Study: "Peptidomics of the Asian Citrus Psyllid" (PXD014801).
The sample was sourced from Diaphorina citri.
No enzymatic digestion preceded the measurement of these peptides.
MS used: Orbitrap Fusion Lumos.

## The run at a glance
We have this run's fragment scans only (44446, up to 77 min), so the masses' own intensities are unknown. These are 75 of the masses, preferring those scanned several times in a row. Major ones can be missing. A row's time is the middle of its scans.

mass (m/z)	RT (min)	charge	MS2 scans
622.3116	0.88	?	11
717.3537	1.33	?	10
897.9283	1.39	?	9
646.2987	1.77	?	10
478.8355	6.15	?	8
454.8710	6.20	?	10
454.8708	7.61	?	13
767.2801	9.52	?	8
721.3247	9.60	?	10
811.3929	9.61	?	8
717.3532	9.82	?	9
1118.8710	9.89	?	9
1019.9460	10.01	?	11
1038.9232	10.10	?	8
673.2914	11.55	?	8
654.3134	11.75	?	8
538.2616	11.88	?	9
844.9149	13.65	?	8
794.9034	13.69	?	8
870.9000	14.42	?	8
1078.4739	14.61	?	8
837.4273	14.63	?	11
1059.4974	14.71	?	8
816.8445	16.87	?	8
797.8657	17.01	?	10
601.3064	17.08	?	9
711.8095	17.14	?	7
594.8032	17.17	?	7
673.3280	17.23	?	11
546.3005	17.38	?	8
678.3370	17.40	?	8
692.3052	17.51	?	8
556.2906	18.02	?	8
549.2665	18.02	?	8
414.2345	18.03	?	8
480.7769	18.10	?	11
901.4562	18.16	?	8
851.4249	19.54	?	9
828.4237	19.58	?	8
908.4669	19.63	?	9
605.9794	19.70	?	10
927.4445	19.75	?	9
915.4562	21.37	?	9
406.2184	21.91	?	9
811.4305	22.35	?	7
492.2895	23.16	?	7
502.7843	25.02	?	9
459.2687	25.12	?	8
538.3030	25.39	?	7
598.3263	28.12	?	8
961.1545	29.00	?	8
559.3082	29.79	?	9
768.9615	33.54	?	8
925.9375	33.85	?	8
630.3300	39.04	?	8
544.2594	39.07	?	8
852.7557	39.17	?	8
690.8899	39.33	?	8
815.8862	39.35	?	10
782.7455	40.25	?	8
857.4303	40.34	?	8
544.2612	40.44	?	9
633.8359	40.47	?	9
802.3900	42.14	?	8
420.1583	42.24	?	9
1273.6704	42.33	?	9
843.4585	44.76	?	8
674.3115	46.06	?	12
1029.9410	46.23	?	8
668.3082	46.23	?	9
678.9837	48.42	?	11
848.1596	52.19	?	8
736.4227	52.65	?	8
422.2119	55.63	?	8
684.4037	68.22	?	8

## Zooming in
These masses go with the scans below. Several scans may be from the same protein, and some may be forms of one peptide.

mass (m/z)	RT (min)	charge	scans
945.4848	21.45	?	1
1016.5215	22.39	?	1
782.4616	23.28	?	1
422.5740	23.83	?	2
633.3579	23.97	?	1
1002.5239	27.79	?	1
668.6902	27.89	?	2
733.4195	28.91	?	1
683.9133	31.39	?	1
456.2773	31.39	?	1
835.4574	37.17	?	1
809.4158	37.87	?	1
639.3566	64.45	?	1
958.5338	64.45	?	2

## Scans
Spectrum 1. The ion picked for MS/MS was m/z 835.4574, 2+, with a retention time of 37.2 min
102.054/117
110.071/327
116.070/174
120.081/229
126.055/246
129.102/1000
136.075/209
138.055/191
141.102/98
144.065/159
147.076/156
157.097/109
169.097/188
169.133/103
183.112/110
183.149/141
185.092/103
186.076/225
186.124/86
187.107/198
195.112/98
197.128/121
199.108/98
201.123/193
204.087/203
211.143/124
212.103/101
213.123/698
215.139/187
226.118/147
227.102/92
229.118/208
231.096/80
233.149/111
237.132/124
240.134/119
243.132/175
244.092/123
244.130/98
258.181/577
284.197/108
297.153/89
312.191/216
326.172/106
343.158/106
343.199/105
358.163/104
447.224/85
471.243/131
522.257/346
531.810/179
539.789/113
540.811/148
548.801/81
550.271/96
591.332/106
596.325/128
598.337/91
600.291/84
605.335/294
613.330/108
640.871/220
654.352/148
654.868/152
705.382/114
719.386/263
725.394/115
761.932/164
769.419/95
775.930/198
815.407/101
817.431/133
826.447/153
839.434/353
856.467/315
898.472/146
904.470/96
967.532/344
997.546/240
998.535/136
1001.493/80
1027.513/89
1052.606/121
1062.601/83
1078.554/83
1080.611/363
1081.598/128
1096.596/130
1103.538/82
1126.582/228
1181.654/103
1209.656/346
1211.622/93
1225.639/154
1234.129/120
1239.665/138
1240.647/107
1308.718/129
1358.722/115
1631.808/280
What each peak is: y2 = 233.149 | y12 = 1358.722 | b2 = 213.123 | b3 = 312.191 | b6 = 654.352 | b7 = 725.394 | b8 = 839.434 | b9 = 967.532 | b10 = 1080.611 | b10++ = 540.811 | b11 = 1209.656 | b11++ = 605.335 | b12 = 1308.718 | b12++ = 654.868 | b13++ = 719.386 | b14++ = 775.930 | y1-H2O = 102.054 | y2-H2O = 215.139 | b2-H2O = 195.112 | b10-H2O = 1062.601 | b10-H2O++ = 531.810 | b11-H2O++ = 596.325 | a3 = 284.197 | a11 = 1181.654 | prec-H2O++ = 826.447 | int EVE = 358.163 | int IEVE = 471.243
ID: (ac)-AVVGERANKIEVELT, firm, 99%
Protein: Phosphatidylinositol 4-phosphate 5-kinase type-1 alpha-like isoform X1 (LOC103506746, A0A1S4E8G8)

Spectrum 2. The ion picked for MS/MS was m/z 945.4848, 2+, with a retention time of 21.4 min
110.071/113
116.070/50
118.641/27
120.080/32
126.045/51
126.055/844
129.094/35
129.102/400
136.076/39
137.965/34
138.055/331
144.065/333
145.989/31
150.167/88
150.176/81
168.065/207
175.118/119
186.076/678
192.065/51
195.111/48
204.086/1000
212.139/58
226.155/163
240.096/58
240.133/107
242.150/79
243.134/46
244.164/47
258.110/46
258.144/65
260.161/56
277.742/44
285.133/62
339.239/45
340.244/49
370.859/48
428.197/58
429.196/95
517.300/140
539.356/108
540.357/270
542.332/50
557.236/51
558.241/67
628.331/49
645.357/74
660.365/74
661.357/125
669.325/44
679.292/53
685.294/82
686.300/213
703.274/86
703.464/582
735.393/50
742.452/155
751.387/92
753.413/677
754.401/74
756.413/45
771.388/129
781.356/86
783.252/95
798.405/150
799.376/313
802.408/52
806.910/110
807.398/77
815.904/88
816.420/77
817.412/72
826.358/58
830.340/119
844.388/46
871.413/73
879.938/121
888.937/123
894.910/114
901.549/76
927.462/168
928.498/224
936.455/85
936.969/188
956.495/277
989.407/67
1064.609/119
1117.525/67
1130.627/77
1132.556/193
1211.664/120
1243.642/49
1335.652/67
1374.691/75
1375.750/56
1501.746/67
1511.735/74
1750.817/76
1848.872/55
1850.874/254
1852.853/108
What each peak is: y2 = 260.161 | y4 = 517.300 | y5 = 645.357 | y7 = 901.549 | y8 = 1064.609 | y9 = 1211.664 | b2 = 258.144 | b5 = 679.292 | b6 = 826.358 | b7 = 989.407 | b8 = 1117.525 | b11 = 1501.746 | b11++ = 751.387 | b12++ = 815.904 | b13++ = 879.938 | y2-H2O = 242.150 | y2-NH3 = 243.134 | y5-NH3 = 628.331 | y6-NH3 = 756.413 | b2-H2O = 240.133 | b12-H2O++ = 806.910 | b12-NH3++ = 807.398 | b13-NH3++ = 871.413 | prec-NH3++ = 936.969 | immonium F = 120.080 | immonium Y = 136.076
ID: KEEEYFYKKQKEQL, firm, 99%
Protein: ATP synthase F1 subunit epsilon (LOC103517300, A0A1S3DF84)

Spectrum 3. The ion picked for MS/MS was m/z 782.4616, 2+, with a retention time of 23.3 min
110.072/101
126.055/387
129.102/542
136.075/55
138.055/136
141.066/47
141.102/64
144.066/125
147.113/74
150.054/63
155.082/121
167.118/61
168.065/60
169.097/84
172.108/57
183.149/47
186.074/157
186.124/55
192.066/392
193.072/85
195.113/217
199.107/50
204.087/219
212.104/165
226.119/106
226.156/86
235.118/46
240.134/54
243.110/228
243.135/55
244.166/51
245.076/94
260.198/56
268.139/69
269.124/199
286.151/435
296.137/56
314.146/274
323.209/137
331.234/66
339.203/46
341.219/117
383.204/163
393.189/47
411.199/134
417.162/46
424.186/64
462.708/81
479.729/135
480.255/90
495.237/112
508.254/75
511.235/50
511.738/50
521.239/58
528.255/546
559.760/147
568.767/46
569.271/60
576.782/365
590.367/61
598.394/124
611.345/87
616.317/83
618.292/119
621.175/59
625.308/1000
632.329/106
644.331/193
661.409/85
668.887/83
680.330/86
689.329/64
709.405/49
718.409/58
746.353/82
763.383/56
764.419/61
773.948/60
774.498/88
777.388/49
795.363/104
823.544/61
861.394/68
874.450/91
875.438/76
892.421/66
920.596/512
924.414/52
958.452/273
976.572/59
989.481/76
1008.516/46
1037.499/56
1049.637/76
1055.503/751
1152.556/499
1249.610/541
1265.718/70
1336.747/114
What each peak is: y1 = 147.113 | y2 = 260.198 | y3 = 331.234 | y6 = 598.394 | y8 = 823.544 | y9 = 920.596 | y10 = 1049.637 | y12 = 1265.718 | y13 = 1336.747 | y13++ = 668.887 | y14++ = 718.409 | b6 = 644.331 | b14++ = 709.405 | y1-H2O = 129.102 | b8-NH3++ = 411.199 | prec-NH3++ = 773.948
ID: KVASEEPPKPAVALK, good, 90%
Protein: MICOS complex subunit (LOC103505869, A0A1S3CV66)

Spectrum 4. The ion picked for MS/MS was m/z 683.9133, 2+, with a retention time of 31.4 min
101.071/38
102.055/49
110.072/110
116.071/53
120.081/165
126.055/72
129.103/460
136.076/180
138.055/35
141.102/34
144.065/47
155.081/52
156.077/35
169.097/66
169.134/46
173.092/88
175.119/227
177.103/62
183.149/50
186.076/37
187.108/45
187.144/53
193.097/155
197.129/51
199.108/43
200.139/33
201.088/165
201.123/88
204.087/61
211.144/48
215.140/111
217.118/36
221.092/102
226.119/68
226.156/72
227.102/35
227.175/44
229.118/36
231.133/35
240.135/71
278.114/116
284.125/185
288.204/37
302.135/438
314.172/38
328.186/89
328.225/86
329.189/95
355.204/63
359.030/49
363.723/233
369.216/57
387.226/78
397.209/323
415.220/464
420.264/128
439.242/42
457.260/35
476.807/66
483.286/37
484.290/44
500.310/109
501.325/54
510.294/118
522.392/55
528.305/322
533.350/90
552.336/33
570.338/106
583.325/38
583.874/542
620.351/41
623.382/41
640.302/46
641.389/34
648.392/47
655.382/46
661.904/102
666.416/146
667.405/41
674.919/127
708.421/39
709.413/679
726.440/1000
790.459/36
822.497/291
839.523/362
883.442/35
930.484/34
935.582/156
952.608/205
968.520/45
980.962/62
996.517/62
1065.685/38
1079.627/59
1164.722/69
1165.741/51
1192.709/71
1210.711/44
What each peak is: y1 = 175.119 | y2 = 288.204 | y4 = 501.325 | y6 = 726.440 | y6++ = 363.723 | y7 = 839.523 | y7++ = 420.264 | y8 = 952.608 | y8++ = 476.807 | y9 = 1065.685 | y9++ = 533.350 | y10++ = 583.874 | y11++ = 648.392 | b2 = 201.088 | b3 = 302.135 | b4 = 415.220 | b5 = 528.305 | b6 = 641.389 | b10 = 1079.627 | b11 = 1192.709 | y6-NH3 = 709.413 | y7-NH3 = 822.497 | y8-NH3 = 935.582 | b3-H2O = 284.125 | b4-H2O = 397.209 | b5-H2O = 510.294 | b6-H2O = 623.382 | a2 = 173.092 | a4 = 387.226 | a5 = 500.310 | int IP-CO = 183.149 | int TL-CO = 187.144 | int TL-H2O = 197.129 | int IP = 211.144 | int TL = 215.140 | int PQ = 226.119 | int LI = 227.175 | int TLI = 328.225 | int PQGR = 439.242 | immonium Q = 101.071 | immonium E = 102.055
ID: AETLIIPQGRIR, firm, 99%
Protein: Carboxylic ester hydrolase (LOC103518678, A0A3Q0JCQ2)

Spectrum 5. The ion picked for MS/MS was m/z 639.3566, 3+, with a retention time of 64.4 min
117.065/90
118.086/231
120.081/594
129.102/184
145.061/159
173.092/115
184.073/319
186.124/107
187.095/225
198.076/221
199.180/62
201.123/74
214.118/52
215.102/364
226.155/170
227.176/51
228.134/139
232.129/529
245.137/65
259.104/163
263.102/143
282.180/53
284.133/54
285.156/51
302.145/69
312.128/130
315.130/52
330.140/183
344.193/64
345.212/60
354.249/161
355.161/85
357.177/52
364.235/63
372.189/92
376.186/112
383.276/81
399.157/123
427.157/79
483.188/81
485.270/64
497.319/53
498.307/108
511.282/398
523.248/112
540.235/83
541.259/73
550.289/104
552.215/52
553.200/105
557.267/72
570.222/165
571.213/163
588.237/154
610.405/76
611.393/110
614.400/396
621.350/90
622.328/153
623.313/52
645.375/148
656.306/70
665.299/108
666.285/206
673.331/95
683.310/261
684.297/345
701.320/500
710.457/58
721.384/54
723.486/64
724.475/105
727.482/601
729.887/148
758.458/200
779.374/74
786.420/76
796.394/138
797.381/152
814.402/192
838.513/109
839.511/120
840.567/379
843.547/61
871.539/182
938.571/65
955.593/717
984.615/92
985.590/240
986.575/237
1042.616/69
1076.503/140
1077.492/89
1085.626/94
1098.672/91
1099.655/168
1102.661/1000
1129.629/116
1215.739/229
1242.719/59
What each peak is: y1 = 118.086 | y2 = 232.129 | y3 = 345.212 | y5 = 614.400 | y6 = 727.482 | y7 = 840.567 | y8 = 955.593 | y9 = 1102.661 | y10 = 1215.739 | b2 = 145.061 | b4 = 259.104 | b5 = 330.140 | b8 = 588.237 | b9 = 701.320 | b10 = 814.402 | b12 = 1076.503 | b15++ = 729.887 | y2-H2O = 214.118 | y2-NH3 = 215.102 | y6-NH3 = 710.457 | y8-NH3 = 938.571 | y9-NH3 = 1085.626 | b3-H2O = 184.073 | b5-H2O = 312.128 | b6-H2O = 399.157 | b8-H2O = 570.222 | b8-NH3 = 571.213 | b9-H2O = 683.310 | b9-NH3 = 684.297 | b10-H2O = 796.394 | b10-NH3 = 797.381 | a2 = 117.065 | a5 = 302.145 | int IL-CO = 199.180 | int IL = 227.176 | int NI = 228.134 | int FD = 263.102 | int GNI = 285.156 | int SGNI = 372.189 | int LFD = 376.186 | int LIR = 383.276 | int RILN = 497.319 | immonium F = 120.081
ID: GSGGASGNILFDLIRILNV, firm, 99%
Protein: Uncharacterized protein LOC103510915 (LOC103510915, A0A3Q0IWI7)

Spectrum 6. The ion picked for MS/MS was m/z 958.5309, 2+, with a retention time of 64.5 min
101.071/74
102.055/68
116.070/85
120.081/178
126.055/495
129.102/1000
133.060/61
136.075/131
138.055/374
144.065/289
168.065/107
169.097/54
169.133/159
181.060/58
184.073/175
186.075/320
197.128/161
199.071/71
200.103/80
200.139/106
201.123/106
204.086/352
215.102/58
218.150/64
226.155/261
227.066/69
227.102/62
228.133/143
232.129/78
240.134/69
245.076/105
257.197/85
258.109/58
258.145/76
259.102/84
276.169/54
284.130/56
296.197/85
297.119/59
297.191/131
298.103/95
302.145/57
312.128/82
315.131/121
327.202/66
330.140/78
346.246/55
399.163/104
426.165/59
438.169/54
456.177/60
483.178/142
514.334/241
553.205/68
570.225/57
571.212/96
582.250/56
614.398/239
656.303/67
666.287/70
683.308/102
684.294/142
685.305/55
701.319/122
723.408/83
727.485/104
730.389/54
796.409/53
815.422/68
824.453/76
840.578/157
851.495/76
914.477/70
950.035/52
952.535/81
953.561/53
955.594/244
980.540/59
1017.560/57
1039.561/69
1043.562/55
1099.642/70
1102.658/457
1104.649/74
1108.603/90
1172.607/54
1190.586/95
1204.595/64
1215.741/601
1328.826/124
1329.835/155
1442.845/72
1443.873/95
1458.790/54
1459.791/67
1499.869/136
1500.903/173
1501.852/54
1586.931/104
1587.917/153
The same neutral mass as scan 5, in a different charge state and at about the same time. The peaks in common include that scan's b9, y2, y5, y6, y7, y8, y9 and y10.
What each peak is: y2 = 232.129 | y5 = 614.398 | y6 = 727.485 | y7 = 840.578 | y8 = 955.594 | y9 = 1102.658 | y10 = 1215.741 | y11 = 1328.826 | y12 = 1442.845 | y13 = 1499.869 | y14 = 1586.931 | b4 = 259.102 | b5 = 330.140 | b9 = 701.319 | b15 = 1458.790 | y2-NH3 = 215.102 | y3-H2O = 327.202 | b3-H2O = 184.073 | b5-H2O = 312.128 | b6-H2O = 399.163 | b7-H2O = 456.177 | b8-H2O = 570.225 | b8-NH3 = 571.212 | b9-H2O = 683.308 | b9-NH3 = 684.294 | b10-H2O = 796.409 | a5 = 302.145 | prec-NH3++ = 950.035 | immonium F = 120.081 | y11 M+1 = 1329.835 | b15 M+1 = 1459.791
ID: GSGGASGNILFDLIRILNV, firm, 99%
Protein: Uncharacterized protein LOC103510915 (LOC103510915, A0A3Q0IWI7)

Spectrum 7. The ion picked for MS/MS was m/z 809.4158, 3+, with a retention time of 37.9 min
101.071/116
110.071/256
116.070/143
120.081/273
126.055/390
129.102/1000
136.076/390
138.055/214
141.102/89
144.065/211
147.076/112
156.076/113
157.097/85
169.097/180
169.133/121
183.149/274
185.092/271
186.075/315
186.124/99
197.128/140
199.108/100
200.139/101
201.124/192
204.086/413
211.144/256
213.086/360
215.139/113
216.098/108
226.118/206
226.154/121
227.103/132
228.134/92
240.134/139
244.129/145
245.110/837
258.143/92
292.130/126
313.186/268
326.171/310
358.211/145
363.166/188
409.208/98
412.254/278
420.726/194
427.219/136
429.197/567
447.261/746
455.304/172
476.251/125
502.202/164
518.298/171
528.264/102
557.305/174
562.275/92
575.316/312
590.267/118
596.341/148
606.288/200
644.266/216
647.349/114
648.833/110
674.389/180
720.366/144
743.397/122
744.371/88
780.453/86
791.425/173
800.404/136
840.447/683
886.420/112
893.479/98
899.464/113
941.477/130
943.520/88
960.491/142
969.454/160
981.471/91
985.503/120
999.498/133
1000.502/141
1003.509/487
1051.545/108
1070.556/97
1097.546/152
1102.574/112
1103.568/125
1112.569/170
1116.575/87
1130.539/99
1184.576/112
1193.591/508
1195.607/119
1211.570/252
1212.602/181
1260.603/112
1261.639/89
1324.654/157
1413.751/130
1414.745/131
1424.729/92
What each peak is: y2 = 245.110 | y4 = 429.197 | y5 = 528.264 | y7 = 743.397 | y8 = 840.447 | y8++ = 420.726 | y9 = 1003.509 | y10 = 1102.574 | y18++ = 1000.502 | b2 = 213.086 | b3 = 326.171 | b4 = 427.219 | b6 = 644.266 | b11 = 1211.570 | b11++ = 606.288 | b12 = 1324.654 | y2-H2O = 227.103 | y9-H2O = 985.503 | b4-H2O = 409.208 | b17-NH3++ = 941.477 | a2 = 185.092 | int PSK = 313.186 | int PSKV = 412.254 | int YPSK = 476.251 | int PSKVPS = 596.341 | immonium Y = 136.076 | y10 M+1 = 1103.568
ID: DPITNCPLDKNIVYPSKVPSPE, firm, 99%
Protein: Uncharacterized protein LOC103523288 (LOC103523288, A0A1S3DS03)

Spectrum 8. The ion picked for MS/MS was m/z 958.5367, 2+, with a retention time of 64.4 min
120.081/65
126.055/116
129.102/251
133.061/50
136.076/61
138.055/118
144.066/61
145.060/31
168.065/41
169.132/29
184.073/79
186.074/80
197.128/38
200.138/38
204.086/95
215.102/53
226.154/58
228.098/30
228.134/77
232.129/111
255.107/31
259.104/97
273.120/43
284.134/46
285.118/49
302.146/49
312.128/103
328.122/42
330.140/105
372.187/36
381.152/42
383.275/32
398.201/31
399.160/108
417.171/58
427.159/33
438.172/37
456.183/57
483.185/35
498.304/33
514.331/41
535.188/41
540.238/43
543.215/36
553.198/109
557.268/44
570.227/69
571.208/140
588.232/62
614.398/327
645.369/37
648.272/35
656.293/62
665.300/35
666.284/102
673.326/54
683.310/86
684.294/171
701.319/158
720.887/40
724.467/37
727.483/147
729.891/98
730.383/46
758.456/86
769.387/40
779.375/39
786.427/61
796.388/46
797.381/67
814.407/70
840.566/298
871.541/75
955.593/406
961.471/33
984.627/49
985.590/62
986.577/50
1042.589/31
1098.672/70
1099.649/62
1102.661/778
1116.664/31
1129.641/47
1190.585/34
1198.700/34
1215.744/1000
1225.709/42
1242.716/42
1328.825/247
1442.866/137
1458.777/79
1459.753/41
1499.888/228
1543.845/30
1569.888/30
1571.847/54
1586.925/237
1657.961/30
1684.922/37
Same neutral mass as scan 5, in a different charge state and at about the same time. Recurring here: that scan's b15++, y2, y5, y6, y7, y8, y9 and y10.
What each peak is: y2 = 232.129 | y5 = 614.398 | y6 = 727.483 | y7 = 840.566 | y8 = 955.593 | y9 = 1102.661 | y10 = 1215.744 | y11 = 1328.825 | y12 = 1442.866 | y13 = 1499.888 | y14 = 1586.925 | y15 = 1657.961 | b2 = 145.060 | b4 = 259.104 | b5 = 330.140 | b6 = 417.171 | b8 = 588.232 | b9 = 701.319 | b10 = 814.407 | b11 = 961.471 | b15 = 1458.777 | b15++ = 729.891 | b16 = 1571.847 | b16++ = 786.427 | b17 = 1684.922 | y2-NH3 = 215.102 | y14-NH3 = 1569.888 | b3-H2O = 184.073 | b5-H2O = 312.128 | b6-H2O = 399.160 | b7-H2O = 456.183 | b8-H2O = 570.227 | b8-NH3 = 571.208 | b9-H2O = 683.310 | b9-NH3 = 684.294 | b10-H2O = 796.388 | b10-NH3 = 797.381 | b15-H2O++ = 720.887 | a5 = 302.146 | a9 = 673.326 | int NI-CO = 200.138 | int NI = 228.134 | int SGGA = 273.120 | int SGNI = 372.187 | int LIR = 383.275 | int DLIR = 498.304 | immonium F = 120.081
ID: GSGGASGNILFDLIRILNV, firm, 99%
Protein: Uncharacterized protein LOC103510915 (LOC103510915, A0A3Q0IWI7)

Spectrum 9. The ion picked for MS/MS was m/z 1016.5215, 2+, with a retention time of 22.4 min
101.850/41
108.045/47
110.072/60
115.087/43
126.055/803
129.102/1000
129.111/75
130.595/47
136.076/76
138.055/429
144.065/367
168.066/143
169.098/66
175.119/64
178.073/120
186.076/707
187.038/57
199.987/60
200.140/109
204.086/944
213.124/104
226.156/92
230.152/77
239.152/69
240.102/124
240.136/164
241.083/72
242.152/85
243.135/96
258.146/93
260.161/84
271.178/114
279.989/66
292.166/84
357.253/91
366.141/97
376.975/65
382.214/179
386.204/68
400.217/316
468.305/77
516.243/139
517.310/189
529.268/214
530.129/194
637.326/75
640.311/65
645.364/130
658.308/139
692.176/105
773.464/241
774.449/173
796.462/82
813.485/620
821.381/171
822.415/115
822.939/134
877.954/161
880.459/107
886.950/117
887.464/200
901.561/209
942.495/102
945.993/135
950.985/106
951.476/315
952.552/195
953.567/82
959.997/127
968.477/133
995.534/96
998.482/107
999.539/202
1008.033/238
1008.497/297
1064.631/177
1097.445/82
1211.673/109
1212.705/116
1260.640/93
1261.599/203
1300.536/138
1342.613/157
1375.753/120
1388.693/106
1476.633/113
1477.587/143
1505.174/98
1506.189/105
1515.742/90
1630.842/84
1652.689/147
Compared with scan 2, the neutral mass is about 142.07 Da heavier. Shared peaks include scan 2's y2, y4, y5, y7, y8 and y9. Shifted by that mass, divided by the ion's charge: scan 2's b2 to 400.217 (b4 here), b5 to 821.381 (b7 here), b11++ to 822.415 (b13++ here), b12++ to 886.950 (b14++ here), b13++ to 950.985 (b15++ here).
What each peak is: y2 = 260.161 | y4 = 517.310 | y5 = 645.364 | y6 = 773.464 | y7 = 901.561 | y8 = 1064.631 | y9 = 1211.673 | b3 = 271.178 | b4 = 400.217 | b5 = 529.268 | b6 = 658.308 | b7 = 821.381 | b12 = 1515.742 | b13++ = 822.415 | b14++ = 886.950 | b15++ = 950.985 | y2-H2O = 242.152 | y2-NH3 = 243.135 | b4-H2O = 382.214 | b14-H2O++ = 877.954 | a2 = 115.087 | prec-NH3++ = 1008.033 | immonium Y = 136.076
ID: AAKEEEYFYKKQKEQL, firm, 99%
Protein: ATP synthase F1 subunit epsilon (LOC103517300, A0A1S3DF84)

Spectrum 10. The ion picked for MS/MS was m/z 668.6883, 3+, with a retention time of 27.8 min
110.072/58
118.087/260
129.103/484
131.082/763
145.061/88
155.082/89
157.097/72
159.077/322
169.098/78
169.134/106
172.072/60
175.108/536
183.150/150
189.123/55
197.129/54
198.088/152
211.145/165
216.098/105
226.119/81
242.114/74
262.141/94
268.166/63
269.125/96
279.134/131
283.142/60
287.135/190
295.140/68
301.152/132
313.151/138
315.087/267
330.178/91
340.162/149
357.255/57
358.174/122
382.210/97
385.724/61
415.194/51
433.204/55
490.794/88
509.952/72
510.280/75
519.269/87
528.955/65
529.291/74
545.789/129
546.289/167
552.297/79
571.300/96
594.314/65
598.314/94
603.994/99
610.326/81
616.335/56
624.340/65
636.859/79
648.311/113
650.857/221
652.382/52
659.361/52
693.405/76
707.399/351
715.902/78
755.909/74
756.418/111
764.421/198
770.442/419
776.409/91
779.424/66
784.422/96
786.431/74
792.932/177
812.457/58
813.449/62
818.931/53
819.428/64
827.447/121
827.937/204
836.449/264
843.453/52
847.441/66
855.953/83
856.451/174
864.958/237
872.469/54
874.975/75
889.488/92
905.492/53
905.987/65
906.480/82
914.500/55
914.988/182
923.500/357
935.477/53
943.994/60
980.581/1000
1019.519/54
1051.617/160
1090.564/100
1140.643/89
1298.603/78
What each peak is: y1 = 118.087 | y2 = 175.108 | y3 = 262.141 | y5 = 433.204 | y6 = 546.289 | y8 = 756.418 | y17++ = 874.975 | y18++ = 923.500 | b2 = 159.077 | b4 = 313.151 | b15++ = 786.431 | b16++ = 843.453 | b19++ = 943.994 | y2-H2O = 157.097 | y4-H2O = 301.152 | y5-H2O = 415.194 | y18-H2O++ = 914.500 | y18-NH3++ = 914.988 | b4-H2O = 295.140 | b18-H2O++ = 906.480 | b19-NH3++ = 935.477 | a2 = 131.082 | int APG = 226.119 | int PGL = 268.166 | int PGLN = 382.210 | int PGLNH = 519.269 | int PGLNHE = 648.311 | immonium H = 110.072
ID: SAPGLNHEKKDAPLLNGSGV, firm, 99%
Protein: Fragile X mental retardation syndrome-related protein 1 (LOC103524570, A0A3Q0II02)

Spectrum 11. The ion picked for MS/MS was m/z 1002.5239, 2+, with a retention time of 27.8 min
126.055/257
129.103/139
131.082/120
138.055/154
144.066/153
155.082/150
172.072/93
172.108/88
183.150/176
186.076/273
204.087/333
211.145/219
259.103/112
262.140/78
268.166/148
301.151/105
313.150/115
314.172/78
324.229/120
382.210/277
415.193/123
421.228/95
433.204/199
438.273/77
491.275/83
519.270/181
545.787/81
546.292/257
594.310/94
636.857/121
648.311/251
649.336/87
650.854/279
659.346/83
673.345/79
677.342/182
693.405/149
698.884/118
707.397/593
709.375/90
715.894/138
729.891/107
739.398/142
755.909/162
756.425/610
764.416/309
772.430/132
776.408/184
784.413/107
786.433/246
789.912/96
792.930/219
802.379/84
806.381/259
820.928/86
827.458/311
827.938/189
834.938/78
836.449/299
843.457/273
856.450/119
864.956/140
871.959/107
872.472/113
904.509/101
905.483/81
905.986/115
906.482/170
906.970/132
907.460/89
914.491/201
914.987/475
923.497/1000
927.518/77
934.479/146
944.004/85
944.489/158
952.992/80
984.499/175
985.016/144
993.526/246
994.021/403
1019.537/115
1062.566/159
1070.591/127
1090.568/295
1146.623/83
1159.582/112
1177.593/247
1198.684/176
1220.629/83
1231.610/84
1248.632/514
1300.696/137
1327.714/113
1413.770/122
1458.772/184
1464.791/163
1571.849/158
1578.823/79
The same neutral mass as scan 10, at another charge and at about the same time. Shared peaks include that scan's b15++, b16++, b19++, y3, y5, y6, y8 and y18++.
What each peak is: y3 = 262.140 | y5 = 433.204 | y6 = 546.292 | y8 = 756.425 | y9 = 827.458 | y11 = 1070.591 | y12 = 1198.684 | y13 = 1327.714 | y14 = 1464.791 | y15 = 1578.823 | y15++ = 789.912 | y18++ = 923.497 | b4 = 313.150 | b7 = 677.342 | b8 = 806.381 | b9 = 934.479 | b10 = 1062.566 | b11 = 1177.593 | b12 = 1248.632 | b13++ = 673.345 | b14 = 1458.772 | b14++ = 729.891 | b15 = 1571.849 | b15++ = 786.433 | b16++ = 843.457 | b17++ = 871.959 | b19++ = 944.004 | y4-H2O = 301.151 | y5-H2O = 415.193 | y8-NH3 = 739.398 | y18-H2O++ = 914.491 | y18-NH3++ = 914.987 | b11-H2O = 1159.582 | b12-NH3 = 1231.610 | b16-NH3++ = 834.938 | b18-H2O++ = 906.482 | b18-NH3++ = 906.970 | a2 = 131.082 | prec-H2O++ = 993.526 | prec-NH3++ = 994.021 | int PG = 155.082 | int NG = 172.072 | int PL-CO = 183.150 | int PL = 211.145 | int NGS = 259.103 | int PGL = 268.166 | int PLL = 324.229 | int PGLN = 382.210 | int PLLN = 438.273 | int PGLNH = 519.270 | int PGLNHE = 648.311
ID: SAPGLNHEKKDAPLLNGSGV, firm, 99%
Protein: Fragile X mental retardation syndrome-related protein 1 (LOC103524570, A0A3Q0II02)

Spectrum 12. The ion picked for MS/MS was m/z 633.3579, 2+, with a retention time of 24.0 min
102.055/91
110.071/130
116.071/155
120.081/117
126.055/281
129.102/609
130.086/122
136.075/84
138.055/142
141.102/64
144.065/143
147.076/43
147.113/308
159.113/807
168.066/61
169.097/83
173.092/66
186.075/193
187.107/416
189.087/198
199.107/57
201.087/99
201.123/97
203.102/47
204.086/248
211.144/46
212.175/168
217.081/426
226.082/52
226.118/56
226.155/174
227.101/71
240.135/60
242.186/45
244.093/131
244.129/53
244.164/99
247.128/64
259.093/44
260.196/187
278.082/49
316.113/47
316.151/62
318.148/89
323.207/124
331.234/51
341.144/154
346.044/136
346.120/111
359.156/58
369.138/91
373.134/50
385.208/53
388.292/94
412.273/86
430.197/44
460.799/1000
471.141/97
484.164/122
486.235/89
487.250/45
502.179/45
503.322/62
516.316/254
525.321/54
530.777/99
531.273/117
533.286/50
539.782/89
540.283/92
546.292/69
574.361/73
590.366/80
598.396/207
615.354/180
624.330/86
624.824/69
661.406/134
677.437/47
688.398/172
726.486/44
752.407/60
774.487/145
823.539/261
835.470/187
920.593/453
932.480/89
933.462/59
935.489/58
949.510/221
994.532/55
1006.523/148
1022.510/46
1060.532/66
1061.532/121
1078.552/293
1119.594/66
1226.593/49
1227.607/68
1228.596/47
Against scan 3, the neutral mass is about 298.21 Da lighter. Shared peaks include scan 3's y1, y2, y3, y6, y8 and y9. Moved by the same mass: that scan's b6 to 346.120 (b3 here).
What each peak is: y1 = 147.113 | y2 = 260.196 | y3 = 331.234 | y6 = 598.396 | y7 = 726.486 | y8 = 823.539 | y8++ = 412.273 | y9 = 920.593 | y9++ = 460.799 | y10++ = 525.321 | b2 = 217.081 | b3 = 346.120 | b9 = 935.489 | b10 = 1006.523 | b11 = 1119.594 | y1-H2O = 129.102 | y1-NH3 = 130.086 | y2-H2O = 242.186 | y10-H2O++ = 516.316 | a2 = 189.087 | int PPK = 323.207 | int PPKPAV = 590.366 | immonium E = 102.055
ID: SEEPPKPAVALK, firm, 99%
Protein: MICOS complex subunit (LOC103505869, A0A1S3CV66)

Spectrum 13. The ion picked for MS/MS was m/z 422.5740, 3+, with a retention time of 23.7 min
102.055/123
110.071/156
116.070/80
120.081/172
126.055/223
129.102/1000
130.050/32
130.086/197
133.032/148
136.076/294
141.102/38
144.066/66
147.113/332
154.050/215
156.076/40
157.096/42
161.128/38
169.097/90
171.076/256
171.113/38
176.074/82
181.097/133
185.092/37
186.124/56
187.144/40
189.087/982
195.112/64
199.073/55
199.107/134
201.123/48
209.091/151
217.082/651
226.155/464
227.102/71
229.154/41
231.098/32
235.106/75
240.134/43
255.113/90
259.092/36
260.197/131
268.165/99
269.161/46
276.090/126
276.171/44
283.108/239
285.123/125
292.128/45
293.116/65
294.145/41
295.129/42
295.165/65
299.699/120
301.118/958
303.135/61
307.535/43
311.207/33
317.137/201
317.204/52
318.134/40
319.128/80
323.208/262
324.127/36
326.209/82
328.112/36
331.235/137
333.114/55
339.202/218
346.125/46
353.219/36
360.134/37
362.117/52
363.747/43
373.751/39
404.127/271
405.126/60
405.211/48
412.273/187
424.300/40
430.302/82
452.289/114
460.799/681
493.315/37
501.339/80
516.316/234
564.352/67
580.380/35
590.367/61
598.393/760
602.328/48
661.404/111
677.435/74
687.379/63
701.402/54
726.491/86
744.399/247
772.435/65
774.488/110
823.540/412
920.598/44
The same neutral mass as scan 12, at another charge and at about the same time. The peaks in common include scan 12's y2, y3, y6, y7, y8, y8++, y9 and y9++.
What each peak is: y1 = 147.113 | y2 = 260.197 | y3 = 331.235 | y4 = 430.302 | y5 = 501.339 | y6 = 598.393 | y6++ = 299.699 | y7 = 726.491 | y7++ = 363.747 | y8 = 823.540 | y8++ = 412.273 | y9 = 920.598 | y9++ = 460.799 | y9+++ = 307.535 | b2 = 217.082 | b3 = 346.125 | y1-H2O = 129.102 | y1-NH3 = 130.086 | y9-NH3++ = 452.289 | y10-H2O++ = 516.316 | b2-H2O = 199.073 | b3-H2O = 328.112 | a2 = 189.087 | int PAV = 268.165 | int PPK = 323.208 | int PAVA = 339.202 | int PKPAV = 493.315 | int PKPAVA = 564.352 | int PPKPAV = 590.367 | immonium E = 102.055
ID: SEEPPKPAVALK, firm, 99%
Protein: MICOS complex subunit (LOC103505869, A0A1S3CV66)

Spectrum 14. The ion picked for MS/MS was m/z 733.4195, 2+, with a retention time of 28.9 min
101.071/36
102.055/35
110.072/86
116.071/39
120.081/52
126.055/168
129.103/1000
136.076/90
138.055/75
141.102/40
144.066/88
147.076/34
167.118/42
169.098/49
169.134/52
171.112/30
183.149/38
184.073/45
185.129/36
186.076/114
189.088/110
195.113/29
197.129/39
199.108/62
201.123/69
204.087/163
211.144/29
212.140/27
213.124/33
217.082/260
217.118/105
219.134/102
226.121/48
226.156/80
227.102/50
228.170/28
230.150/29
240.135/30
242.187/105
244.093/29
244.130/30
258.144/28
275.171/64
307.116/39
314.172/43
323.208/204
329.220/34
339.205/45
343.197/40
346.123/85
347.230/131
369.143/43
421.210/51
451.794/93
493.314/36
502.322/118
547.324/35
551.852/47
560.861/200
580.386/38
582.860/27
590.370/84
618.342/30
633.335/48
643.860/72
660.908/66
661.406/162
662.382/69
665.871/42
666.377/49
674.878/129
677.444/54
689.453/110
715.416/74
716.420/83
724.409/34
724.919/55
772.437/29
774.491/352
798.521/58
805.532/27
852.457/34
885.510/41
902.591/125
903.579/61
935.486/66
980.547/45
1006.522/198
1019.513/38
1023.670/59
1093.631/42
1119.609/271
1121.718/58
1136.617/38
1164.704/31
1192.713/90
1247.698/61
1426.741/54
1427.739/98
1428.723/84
Against scan 12, the neutral mass is about 200.12 Da heavier. Shared peaks include that scan's b2, b3, b9, b10 and b11. Shifted by that mass, divided by the ion's charge: scan 12's y1 to 347.230 (y3 here), y9++ to 560.861 (y11++ here).
What each peak is: y2 = 219.134 | y3 = 347.230 | y11++ = 560.861 | b2 = 217.082 | b3 = 346.123 | b9 = 935.486 | b10 = 1006.522 | b11 = 1119.609 | b12 = 1247.698 | b13++ = 674.878 | y2-H2O = 201.123 | y3-H2O = 329.220 | y11-H2O++ = 551.852 | b13-H2O++ = 665.871 | a2 = 189.088 | prec-H2O++ = 724.409 | int PPK = 323.208 | int PAVA = 339.205 | int PKPAV = 493.314 | int PAVALK = 580.386 | int PPKPAV = 590.370 | immonium E = 102.055 | b13-H2O++ M+1 = 666.377
ID: SEEPPKPAVALKTV, firm, 99%
Protein: MICOS complex subunit (LOC103505869, A0A1S3CV66)

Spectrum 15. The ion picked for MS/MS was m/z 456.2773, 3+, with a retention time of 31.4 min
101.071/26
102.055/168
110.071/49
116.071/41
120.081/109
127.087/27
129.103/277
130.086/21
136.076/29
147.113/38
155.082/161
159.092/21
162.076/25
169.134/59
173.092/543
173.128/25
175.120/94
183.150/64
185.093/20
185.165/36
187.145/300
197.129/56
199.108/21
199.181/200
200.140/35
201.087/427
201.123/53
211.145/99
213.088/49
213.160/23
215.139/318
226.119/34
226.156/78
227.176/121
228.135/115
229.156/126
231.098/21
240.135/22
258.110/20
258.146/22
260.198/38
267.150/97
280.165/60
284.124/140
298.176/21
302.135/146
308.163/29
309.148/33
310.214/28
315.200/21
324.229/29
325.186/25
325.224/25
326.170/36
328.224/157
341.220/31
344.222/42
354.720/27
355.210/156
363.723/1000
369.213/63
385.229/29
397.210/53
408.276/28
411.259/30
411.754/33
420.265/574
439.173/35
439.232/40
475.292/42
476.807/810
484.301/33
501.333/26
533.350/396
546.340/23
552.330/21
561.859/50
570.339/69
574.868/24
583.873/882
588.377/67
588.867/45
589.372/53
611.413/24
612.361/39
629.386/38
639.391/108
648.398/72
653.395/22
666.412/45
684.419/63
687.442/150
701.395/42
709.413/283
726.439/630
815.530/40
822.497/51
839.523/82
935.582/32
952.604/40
Same neutral mass as scan 4, in a different charge state and at about the same time. The peaks in common include that scan's y6++, y7, y7++, y8, y8++, y9++, y10++ and y11++.
What each peak is: y1 = 175.120 | y5 = 629.386 | y5++ = 315.200 | y6 = 726.439 | y6++ = 363.723 | y7 = 839.523 | y7++ = 420.265 | y8 = 952.604 | y8++ = 476.807 | y9++ = 533.350 | y10++ = 583.873 | y11++ = 648.398 | b2 = 201.087 | b3 = 302.135 | y4-NH3 = 484.301 | y5-NH3 = 612.361 | y6-NH3 = 709.413 | y6-NH3++ = 355.210 | y7-NH3 = 822.497 | y7-NH3++ = 411.754 | y8-NH3 = 935.582 | y10-H2O++ = 574.868 | y11-H2O++ = 639.391 | b3-H2O = 284.124 | b4-H2O = 397.210 | a2 = 173.092 | int IP-CO = 183.150 | int TL-CO = 187.145 | int TL-H2O = 197.129 | int LI-CO = 199.181 | int IP = 211.145 | int ET-H2O = 213.088 | int TL = 215.139 | int PQ = 226.119 | int LI = 227.176 | int ET = 231.098 | int TLI-H2O = 310.214 | int IIP = 324.229 | int TLI = 328.224 | int PQGRI = 552.330 | immonium Q = 101.071 | immonium E = 102.055
ID: AETLIIPQGRIR, firm, 99%
Protein: Carboxylic ester hydrolase (LOC103518678, A0A3Q0JCQ2)

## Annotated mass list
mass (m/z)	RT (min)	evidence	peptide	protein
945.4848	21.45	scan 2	KEEEYFYKKQKEQL	ATP synthase F1 subunit epsilon (A0A1S3DF84)
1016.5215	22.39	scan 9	AAKEEEYFYKKQKEQL	ATP synthase F1 subunit epsilon (A0A1S3DF84)
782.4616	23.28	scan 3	KVASEEPPKPAVALK	MICOS complex subunit (A0A1S3CV66)
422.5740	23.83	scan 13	SEEPPKPAVALK	MICOS complex subunit (A0A1S3CV66)
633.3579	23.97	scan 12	SEEPPKPAVALK	MICOS complex subunit (A0A1S3CV66)
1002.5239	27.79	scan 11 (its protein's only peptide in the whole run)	SAPGLNHEKKDAPLLNGSGV	Fragile X mental retardation syndrome-related protein 1 (A0A3Q0II02) (rests on one peptide)
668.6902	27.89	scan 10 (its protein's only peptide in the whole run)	SAPGLNHEKKDAPLLNGSGV	Fragile X mental retardation syndrome-related protein 1 (A0A3Q0II02) (rests on one peptide)
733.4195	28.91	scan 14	SEEPPKPAVALKTV	MICOS complex subunit (A0A1S3CV66)
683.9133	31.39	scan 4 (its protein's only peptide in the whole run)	AETLIIPQGRIR	Carboxylic ester hydrolase (A0A3Q0JCQ2) (rests on one peptide)
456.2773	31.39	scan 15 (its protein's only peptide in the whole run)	AETLIIPQGRIR	Carboxylic ester hydrolase (A0A3Q0JCQ2) (rests on one peptide)
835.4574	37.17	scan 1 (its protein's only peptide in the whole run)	(ac)-AVVGERANKIEVELT	Phosphatidylinositol 4-phosphate 5-kinase type-1 alpha-like isoform X1 (A0A1S4E8G8) (rests on one peptide)
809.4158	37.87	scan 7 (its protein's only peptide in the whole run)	DPITNCPLDKNIVYPSKVPSPE	Uncharacterized protein LOC103523288 (A0A1S3DS03) (rests on one peptide)
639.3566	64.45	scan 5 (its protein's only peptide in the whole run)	GSGGASGNILFDLIRILNV	Uncharacterized protein LOC103510915 (A0A3Q0IWI7) (rests on one peptide)
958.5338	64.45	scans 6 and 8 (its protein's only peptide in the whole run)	GSGGASGNILFDLIRILNV	Uncharacterized protein LOC103510915 (A0A3Q0IWI7) (rests on one peptide)

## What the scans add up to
- Scans 2 and 9: 2 peptides of ATP synthase F1 subunit epsilon (LOC103517300, A0A1S3DF84). These scans cover residues 55-70 of its 110 residues.
- Scans 3, 12, 13 and 14: 3 peptides of MICOS complex subunit (LOC103505869, A0A1S3CV66). These scans cover residues 211-227 of its 258 residues.